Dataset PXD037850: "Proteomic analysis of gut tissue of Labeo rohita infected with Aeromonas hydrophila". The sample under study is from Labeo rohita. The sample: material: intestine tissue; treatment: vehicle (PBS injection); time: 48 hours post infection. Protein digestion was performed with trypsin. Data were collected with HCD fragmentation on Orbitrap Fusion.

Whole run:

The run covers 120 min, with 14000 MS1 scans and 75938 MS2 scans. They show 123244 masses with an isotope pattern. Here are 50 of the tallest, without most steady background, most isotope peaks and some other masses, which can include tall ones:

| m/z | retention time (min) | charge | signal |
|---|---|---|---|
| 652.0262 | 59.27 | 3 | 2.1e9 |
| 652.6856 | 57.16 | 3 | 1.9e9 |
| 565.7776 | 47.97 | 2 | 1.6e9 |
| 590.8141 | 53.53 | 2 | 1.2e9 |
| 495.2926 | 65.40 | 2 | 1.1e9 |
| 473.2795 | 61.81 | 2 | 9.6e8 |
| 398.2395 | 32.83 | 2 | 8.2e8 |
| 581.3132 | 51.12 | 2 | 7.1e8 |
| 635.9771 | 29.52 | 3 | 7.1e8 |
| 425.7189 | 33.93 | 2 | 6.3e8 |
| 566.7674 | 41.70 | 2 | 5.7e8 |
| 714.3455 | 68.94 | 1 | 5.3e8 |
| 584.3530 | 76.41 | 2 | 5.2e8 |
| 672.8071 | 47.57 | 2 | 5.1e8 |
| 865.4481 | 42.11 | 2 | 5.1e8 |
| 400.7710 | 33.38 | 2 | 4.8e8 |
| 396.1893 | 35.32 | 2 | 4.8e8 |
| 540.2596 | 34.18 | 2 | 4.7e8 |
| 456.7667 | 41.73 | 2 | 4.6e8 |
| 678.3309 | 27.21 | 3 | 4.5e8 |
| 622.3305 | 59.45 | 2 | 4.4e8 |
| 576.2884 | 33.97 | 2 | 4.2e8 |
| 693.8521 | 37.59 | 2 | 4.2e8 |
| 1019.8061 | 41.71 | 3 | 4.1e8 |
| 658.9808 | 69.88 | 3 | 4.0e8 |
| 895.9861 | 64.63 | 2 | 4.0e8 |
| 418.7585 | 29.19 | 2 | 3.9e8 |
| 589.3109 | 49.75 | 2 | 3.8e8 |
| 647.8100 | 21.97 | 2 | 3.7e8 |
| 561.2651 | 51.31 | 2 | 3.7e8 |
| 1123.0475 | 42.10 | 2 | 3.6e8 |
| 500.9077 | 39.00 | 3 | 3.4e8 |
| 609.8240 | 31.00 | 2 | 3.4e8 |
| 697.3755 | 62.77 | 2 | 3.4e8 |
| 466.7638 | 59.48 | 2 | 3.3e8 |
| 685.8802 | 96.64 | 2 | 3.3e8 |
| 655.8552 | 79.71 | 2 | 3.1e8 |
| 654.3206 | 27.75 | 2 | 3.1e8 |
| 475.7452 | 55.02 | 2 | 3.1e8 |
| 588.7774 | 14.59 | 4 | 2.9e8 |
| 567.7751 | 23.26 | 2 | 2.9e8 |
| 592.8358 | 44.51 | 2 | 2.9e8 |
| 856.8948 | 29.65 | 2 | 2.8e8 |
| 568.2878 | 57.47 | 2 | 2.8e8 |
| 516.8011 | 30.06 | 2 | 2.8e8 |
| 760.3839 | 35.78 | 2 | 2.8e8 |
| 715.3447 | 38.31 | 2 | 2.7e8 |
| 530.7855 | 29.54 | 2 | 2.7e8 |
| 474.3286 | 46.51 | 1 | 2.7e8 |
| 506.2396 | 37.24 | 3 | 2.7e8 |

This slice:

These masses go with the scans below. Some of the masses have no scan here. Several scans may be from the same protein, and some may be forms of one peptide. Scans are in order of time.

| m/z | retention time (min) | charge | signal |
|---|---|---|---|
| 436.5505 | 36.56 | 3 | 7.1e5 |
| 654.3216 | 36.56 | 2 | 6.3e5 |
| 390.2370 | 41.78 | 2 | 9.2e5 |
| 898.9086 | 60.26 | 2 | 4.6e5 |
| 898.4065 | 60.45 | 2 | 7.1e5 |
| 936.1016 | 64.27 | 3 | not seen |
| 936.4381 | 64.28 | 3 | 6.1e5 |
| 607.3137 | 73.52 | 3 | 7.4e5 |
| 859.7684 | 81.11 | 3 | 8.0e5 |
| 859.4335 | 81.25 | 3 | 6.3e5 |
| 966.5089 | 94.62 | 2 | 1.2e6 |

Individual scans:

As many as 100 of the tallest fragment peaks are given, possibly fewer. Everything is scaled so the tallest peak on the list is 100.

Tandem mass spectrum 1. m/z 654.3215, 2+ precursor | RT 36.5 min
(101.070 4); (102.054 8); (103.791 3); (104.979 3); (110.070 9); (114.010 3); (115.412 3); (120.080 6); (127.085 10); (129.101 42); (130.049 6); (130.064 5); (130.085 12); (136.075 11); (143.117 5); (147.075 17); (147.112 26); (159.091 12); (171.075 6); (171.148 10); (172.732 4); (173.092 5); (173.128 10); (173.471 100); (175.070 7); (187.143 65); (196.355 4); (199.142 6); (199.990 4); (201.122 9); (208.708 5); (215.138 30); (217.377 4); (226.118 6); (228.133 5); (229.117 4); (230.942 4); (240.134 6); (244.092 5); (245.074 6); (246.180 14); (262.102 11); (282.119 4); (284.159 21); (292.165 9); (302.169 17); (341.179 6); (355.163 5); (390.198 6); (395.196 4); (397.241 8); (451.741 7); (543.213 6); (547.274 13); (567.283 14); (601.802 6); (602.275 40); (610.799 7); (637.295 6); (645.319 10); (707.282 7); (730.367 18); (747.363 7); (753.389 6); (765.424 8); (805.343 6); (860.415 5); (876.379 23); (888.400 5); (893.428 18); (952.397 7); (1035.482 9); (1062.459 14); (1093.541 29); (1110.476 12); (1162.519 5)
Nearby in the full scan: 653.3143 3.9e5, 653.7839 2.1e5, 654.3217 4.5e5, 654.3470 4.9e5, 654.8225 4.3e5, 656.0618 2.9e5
Proposed sequence: SSSSGHYVAWVK, probability 0.99
From: Ubiquitin carboxyl-terminal hydrolase (ROHU_019752, A0A498N6B6)
Peaks accounted for:
110.07 Imm-H
129.10 y1-H2O+
130.09 y1-NH3+
136.08 Imm-Y
147.08 a2+
147.11 y1+
159.09 Imm-W
175.07 b2+
244.09 b3-H2O+
246.18 y2+
262.10 b3+
282.12 internal SGH
451.74 y7++
543.21 b6+
567.28 y10++
601.80 y11-H2O++
610.80 y11++
645.32 precursor-H2O++
765.42 y6+
805.34 b8+
876.38 b9+
1062.46 b10+
Probable co-eluting peptide: TLSIYKPDKDQ [z=2] - b2+ 215.14, b3+ 302.17, y3+ 390.20, y5+ 602.28, y6+ 730.37, y7+ 893.43, y9+ 1093.54

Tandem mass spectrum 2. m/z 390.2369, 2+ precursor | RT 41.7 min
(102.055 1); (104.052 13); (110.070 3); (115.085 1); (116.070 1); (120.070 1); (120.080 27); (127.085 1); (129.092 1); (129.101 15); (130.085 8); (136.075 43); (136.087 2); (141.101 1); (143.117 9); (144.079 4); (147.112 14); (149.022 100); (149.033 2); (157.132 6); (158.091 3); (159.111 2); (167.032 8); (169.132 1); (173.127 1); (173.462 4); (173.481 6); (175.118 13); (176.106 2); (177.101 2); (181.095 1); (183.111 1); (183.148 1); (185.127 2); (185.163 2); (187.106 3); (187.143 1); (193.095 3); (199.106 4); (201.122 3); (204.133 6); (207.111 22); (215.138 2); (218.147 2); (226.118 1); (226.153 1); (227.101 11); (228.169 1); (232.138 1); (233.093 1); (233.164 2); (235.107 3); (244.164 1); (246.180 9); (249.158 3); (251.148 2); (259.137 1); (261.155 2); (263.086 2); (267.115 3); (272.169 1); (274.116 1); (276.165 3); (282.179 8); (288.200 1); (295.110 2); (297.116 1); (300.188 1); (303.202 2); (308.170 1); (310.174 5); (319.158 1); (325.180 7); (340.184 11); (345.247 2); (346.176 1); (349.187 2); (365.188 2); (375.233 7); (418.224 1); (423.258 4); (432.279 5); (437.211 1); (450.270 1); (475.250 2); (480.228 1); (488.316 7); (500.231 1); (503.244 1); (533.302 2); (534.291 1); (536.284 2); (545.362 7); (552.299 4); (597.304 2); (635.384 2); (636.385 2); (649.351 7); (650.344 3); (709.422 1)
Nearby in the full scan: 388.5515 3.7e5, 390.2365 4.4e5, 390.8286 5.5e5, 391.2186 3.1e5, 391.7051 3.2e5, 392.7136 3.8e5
Proposed sequence: AYLSVVK, probability 0.70; alternatively another sequence or form, probability 0.30
From: Chloride intracellular channel protein (ROHU_032303, A0A498LIJ7), if the peptide is right
Peaks accounted for:
129.10 y1-H2O+
130.09 y1-NH3+
136.08 Imm-Y
147.11 y1+
207.11 a2+
228.17 y2-H2O+
235.11 b2+
246.18 y2+
282.18 internal LSV-H2O
300.19 internal LSV
345.25 y3+
432.28 y4+
534.29 b5+
545.36 y5+

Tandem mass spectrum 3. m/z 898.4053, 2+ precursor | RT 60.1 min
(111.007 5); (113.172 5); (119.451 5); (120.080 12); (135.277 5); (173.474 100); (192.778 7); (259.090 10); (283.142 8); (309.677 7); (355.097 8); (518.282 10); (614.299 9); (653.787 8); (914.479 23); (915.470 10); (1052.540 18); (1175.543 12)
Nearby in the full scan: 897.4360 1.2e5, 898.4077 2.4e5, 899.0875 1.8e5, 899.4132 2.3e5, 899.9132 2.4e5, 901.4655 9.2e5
Proposed sequence: EEFSQTC[+57.0215]PADIEIEK, probability 0.90
From: Chloride intracellular channel protein (ROHU_032303, A0A498LIJ7)
Peaks accounted for:
120.08 Imm-F
259.09 b2+
518.28 y4+
914.48 y8+
1175.54 y10+

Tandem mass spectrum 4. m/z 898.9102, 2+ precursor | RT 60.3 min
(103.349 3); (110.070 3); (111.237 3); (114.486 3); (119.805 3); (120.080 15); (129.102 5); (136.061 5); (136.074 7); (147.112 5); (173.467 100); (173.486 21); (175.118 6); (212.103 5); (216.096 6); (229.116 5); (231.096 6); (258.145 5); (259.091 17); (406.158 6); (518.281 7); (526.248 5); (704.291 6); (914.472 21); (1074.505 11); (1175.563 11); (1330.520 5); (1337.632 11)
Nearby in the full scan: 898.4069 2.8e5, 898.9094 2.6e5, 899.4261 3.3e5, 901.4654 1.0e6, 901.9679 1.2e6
Proposed sequence: EEFSQTC[+57.0215]PADIEIEK at M+1, probability 0.99
From: Chloride intracellular channel protein (ROHU_032303, A0A498LIJ7)
Peaks accounted for:
120.08 Imm-F
129.10 y1-H2O+
147.11 y1+
231.10 a2+
258.15 y2-H2O+
259.09 b2+
406.16 b3+
518.28 y4+
526.25 internal PADIE
704.29 b6-H2O+
914.47 y8+
1074.51 y9+
1175.56 y10+

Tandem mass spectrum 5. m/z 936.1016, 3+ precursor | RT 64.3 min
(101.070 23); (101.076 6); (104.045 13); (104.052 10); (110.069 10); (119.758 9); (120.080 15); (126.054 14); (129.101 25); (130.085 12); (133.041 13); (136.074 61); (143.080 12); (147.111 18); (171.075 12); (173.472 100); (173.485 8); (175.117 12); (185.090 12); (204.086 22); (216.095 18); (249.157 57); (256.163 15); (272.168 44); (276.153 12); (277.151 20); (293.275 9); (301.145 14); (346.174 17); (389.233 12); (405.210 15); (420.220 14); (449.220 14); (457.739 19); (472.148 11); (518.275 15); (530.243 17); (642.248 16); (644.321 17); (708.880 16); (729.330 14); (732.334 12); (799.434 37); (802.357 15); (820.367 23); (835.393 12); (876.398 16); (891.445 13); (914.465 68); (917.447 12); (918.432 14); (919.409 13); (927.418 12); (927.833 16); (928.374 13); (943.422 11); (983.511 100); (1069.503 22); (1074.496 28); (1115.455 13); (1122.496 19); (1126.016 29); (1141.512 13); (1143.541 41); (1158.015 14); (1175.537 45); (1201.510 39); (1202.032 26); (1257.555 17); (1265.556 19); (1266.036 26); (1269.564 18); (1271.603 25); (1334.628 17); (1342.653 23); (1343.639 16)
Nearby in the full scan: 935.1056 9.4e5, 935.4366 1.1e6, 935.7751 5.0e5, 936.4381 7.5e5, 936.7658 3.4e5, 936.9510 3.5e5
Relative to scan 3, the neutral mass is about 1010.49 Da heavier. The peaks in common include that scan's y4+, y8+ and y10+. Moved by the same mass: that scan's b2+ to 1269.56 (b10+ here).
Proposed sequence: YLQSAYEREEFSQTC[+57.0215]PADIEIEK, probability 0.99
From: Chloride intracellular channel protein (ROHU_032303, A0A498LIJ7)
Peaks accounted for:
101.07 Imm-Q
120.08 Imm-F
129.10 y1-H2O+
130.09 y1-NH3+
133.04 Imm-C(cam)
136.07 Imm-Y
147.11 y1+
249.16 a2+
276.15 y2+
277.15 b2+
389.23 y3+
405.21 b3+
449.22 y8-NH3++
457.74 y8++
518.28 y4+
914.47 y8+
1074.50 y9+
1122.50 y18++
1158.02 y19++
1175.54 y10+
1257.56 b21-NH3++
1265.56 y21++
1269.56 b10+

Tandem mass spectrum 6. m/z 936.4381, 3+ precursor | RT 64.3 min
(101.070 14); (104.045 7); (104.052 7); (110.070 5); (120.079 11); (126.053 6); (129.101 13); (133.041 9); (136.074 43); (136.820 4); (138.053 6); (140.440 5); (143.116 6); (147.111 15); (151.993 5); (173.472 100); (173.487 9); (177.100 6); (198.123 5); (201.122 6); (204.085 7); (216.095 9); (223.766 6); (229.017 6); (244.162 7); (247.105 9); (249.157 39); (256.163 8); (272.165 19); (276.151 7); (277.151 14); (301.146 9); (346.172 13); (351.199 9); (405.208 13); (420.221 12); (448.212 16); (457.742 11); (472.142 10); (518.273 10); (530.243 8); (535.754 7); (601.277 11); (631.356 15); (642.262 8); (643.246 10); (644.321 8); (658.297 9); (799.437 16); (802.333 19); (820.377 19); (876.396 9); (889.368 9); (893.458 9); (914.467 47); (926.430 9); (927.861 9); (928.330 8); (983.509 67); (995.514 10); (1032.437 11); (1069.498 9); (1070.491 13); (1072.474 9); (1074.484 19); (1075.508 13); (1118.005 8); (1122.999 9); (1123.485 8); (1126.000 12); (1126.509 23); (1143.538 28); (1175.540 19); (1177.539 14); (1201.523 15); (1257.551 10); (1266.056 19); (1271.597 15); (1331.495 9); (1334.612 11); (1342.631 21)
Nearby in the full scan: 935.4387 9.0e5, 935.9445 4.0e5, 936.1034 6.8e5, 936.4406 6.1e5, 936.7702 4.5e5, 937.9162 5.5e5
Proposed sequence: YLQSAYEREEFSQTC[+57.0215]PADIEIEK at M+1, probability 0.90
From: Chloride intracellular channel protein (ROHU_032303, A0A498LIJ7)
Peaks accounted for:
101.07 Imm-Q
120.08 Imm-F
129.10 y1-H2O+
133.04 Imm-C(cam)
136.07 Imm-Y
147.11 y1+
249.16 a2+
276.15 y2+
277.15 b2+
405.21 b3+
457.74 y8++
518.27 y4+
631.36 y5+
914.47 y8+
1032.44 y17-NH3++
1074.48 y9+
1123.49 b9-NH3+
1175.54 y10+
1201.52 y20++
1257.55 b21-NH3++
1266.06 b21++

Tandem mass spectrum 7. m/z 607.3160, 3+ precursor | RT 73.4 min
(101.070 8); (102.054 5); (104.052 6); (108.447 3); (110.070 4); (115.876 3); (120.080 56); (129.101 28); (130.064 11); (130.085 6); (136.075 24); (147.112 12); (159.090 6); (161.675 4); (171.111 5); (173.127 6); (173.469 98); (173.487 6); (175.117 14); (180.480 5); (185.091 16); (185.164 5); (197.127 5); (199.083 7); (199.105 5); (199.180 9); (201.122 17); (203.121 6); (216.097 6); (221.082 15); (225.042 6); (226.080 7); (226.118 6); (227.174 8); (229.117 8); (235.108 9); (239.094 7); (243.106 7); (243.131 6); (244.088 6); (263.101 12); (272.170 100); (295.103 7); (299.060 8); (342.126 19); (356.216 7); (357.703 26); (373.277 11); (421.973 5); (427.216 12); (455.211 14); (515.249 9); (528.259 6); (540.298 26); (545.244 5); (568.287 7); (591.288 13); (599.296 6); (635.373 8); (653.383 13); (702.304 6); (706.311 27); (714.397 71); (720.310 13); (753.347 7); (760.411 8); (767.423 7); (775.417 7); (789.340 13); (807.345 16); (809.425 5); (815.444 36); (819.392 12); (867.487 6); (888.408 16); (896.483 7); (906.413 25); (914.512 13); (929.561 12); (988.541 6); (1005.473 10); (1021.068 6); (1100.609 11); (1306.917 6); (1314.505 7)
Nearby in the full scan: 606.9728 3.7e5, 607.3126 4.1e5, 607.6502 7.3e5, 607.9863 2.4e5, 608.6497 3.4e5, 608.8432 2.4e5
Proposed sequence: FDDDKVSVVTPEDILK, probability 0.99
From: Ubiquitin carboxyl-terminal hydrolase (ROHU_019752, A0A498N6B6)
Peaks accounted for:
102.05 Imm-E
120.08 Imm-F
129.10 y1-H2O+
130.09 y1-NH3+
147.11 y1+
235.11 a2+
263.10 b2+
342.13 internal PED
357.70 y6++
373.28 y3+
427.22 internal VTPE
455.21 internal PEDI
702.30 b6-H2O+
714.40 y6+
720.31 b6+
789.34 b7-H2O+
807.35 b7+
815.44 y7+
888.41 b8-H2O+
906.41 b8+
914.51 y8+
1005.47 b9+
1100.61 y10+

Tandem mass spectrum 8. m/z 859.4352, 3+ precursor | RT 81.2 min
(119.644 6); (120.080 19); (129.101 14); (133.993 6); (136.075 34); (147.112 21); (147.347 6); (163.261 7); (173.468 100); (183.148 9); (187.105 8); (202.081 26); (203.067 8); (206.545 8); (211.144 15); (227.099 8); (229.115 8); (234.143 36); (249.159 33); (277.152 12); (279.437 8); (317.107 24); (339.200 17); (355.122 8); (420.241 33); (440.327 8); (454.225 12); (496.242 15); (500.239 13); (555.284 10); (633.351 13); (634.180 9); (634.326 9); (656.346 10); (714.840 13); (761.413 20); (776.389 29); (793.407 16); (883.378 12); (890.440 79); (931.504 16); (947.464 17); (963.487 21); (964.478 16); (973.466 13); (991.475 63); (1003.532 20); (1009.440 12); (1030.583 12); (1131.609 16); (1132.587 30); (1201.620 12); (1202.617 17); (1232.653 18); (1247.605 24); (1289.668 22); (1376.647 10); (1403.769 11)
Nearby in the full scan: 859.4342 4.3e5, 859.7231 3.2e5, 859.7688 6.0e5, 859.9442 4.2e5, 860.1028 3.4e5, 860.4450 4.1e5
Proposed sequence: RLDDYLNTPLQDELEQNVSVSK, probability 0.99
From: Chloride intracellular channel protein (ROHU_032303, A0A498LIJ7)
Peaks accounted for:
129.10 y1-H2O+
136.08 Imm-Y
147.11 y1+
183.15 internal PL-CO
187.11 internal VS
211.14 internal PL
229.12 internal LD
234.14 y2+
249.16 internal YL-CO
277.15 internal YL
339.20 internal PLQ
420.24 y4+
454.23 internal PLQD
496.24 b8++
500.24 b4+
633.35 y6+
761.41 y7+
776.39 b6+
793.41 y14++
890.44 b7+
963.49 a8+
973.47 b8-H2O+
991.48 b8+
1003.53 y9+
1132.59 y10+
1201.62 b10+
1202.62 b10+ isotope
1247.61 y11+

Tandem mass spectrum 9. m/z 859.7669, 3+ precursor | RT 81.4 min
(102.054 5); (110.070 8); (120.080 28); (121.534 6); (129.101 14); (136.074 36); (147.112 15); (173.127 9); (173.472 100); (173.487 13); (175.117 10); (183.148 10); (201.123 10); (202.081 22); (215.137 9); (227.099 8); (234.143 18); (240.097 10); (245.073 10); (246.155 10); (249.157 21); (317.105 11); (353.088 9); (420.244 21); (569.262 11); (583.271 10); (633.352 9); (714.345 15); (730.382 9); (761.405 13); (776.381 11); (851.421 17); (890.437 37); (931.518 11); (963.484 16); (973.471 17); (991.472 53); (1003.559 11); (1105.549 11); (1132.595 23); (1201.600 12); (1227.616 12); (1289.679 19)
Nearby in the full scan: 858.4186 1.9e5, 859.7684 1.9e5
Proposed sequence: RLDDYLNTPLQDELEQNVSVSK at M+1, probability 0.98
From: Chloride intracellular channel protein (ROHU_032303, A0A498LIJ7)
Peaks accounted for:
102.05 Imm-E
129.10 y1-H2O+
136.07 Imm-Y
147.11 y1+
234.14 y2+
245.07 internal DE
420.24 y4+
583.27 internal PLQDE
633.35 y6+
714.35 b12-NH3++
761.41 y7+
776.38 b6+
890.44 b7+
963.48 b16-H2O++
973.47 b8-H2O+
991.47 b8+
1003.56 y9+
1132.60 y10+
1201.60 b10+

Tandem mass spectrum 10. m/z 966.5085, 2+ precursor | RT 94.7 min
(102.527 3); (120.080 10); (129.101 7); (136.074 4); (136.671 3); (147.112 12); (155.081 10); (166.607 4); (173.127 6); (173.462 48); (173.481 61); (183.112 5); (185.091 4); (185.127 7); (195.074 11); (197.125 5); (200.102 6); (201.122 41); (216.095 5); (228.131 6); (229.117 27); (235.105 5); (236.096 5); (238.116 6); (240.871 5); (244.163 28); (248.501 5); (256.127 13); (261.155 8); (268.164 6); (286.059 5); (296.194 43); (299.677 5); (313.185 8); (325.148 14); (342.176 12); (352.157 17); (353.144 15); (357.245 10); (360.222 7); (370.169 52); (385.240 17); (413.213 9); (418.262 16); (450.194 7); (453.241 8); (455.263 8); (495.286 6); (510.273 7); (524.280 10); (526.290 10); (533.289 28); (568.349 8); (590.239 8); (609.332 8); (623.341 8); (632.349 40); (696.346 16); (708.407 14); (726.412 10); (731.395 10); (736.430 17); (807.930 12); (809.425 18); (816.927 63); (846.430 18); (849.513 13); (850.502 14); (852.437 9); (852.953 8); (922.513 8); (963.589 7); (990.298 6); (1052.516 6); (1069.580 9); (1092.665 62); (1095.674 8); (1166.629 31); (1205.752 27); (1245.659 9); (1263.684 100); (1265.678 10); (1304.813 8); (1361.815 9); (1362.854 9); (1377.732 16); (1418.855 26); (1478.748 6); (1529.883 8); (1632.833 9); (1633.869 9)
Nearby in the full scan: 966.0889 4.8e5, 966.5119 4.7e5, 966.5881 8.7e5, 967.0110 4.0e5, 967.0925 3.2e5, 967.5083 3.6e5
Proposed sequence: DLAPGTNPPFLLYN[+0.9840]GTLK, probability 0.99
From: Chloride intracellular channel protein (ROHU_032303, A0A498LIJ7)
Peaks accounted for:
120.08 Imm-F
129.10 y1-H2O+
136.07 Imm-Y
147.11 y1+
201.12 a2+
229.12 b2+
238.12 internal PGT-H2O
256.13 internal PGT
342.18 internal PPF
370.17 internal PGTN
418.26 y4+
455.26 internal PPFL
526.29 y9-H2O++
533.29 y5+
623.34 y11-H2O++
632.35 y11++
696.35 y6+
807.93 y15-H2O++
809.43 y7+
816.93 y15++
852.44 y16++
922.51 y8+
1069.58 y9+
1166.63 y10+
1245.66 y11-H2O+
1263.68 y11+
1377.73 y12+
1478.75 y13+
1632.83 y15+

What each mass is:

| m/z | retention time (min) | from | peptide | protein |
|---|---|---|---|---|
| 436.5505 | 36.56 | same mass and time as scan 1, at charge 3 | SSSSGHYVAWVK | Ubiquitin carboxyl-terminal hydrolase (A0A498N6B6) |
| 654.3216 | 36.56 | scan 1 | SSSSGHYVAWVK | Ubiquitin carboxyl-terminal hydrolase (A0A498N6B6) |
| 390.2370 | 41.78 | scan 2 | AYLSVVK (uncertain) | Chloride intracellular channel protein (A0A498LIJ7), if the peptide is right |
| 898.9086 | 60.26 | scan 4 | EEFSQTC[+57.0215]PADIEIEK at M+1 | Chloride intracellular channel protein (A0A498LIJ7) |
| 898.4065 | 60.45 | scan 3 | EEFSQTC[+57.0215]PADIEIEK | Chloride intracellular channel protein (A0A498LIJ7) |
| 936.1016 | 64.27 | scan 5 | YLQSAYEREEFSQTC[+57.0215]PADIEIEK | Chloride intracellular channel protein (A0A498LIJ7) |
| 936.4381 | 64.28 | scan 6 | YLQSAYEREEFSQTC[+57.0215]PADIEIEK at M+1 | Chloride intracellular channel protein (A0A498LIJ7) |
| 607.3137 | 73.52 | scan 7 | FDDDKVSVVTPEDILK | Ubiquitin carboxyl-terminal hydrolase (A0A498N6B6) |
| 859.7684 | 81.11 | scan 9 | RLDDYLNTPLQDELEQNVSVSK at M+1 | Chloride intracellular channel protein (A0A498LIJ7) |
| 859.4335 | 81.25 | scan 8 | RLDDYLNTPLQDELEQNVSVSK | Chloride intracellular channel protein (A0A498LIJ7) |
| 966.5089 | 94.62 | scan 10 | DLAPGTNPPFLLYN[+0.9840]GTLK | Chloride intracellular channel protein (A0A498LIJ7) |

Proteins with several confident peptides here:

- Scans 1 and 7: 2 peptides of Ubiquitin carboxyl-terminal hydrolase (ROHU_019752, A0A498N6B6). These scans cover residues 406-417 and 426-441 of its 465 residues.
- Scans 3, 4, 5, 6, 8, 9 and 10: 4 peptides of Chloride intracellular channel protein (ROHU_032303, A0A498LIJ7). These scans cover residues 62-79, 142-163 and 208-230 of its 239 residues. Scan 2 may belong here too.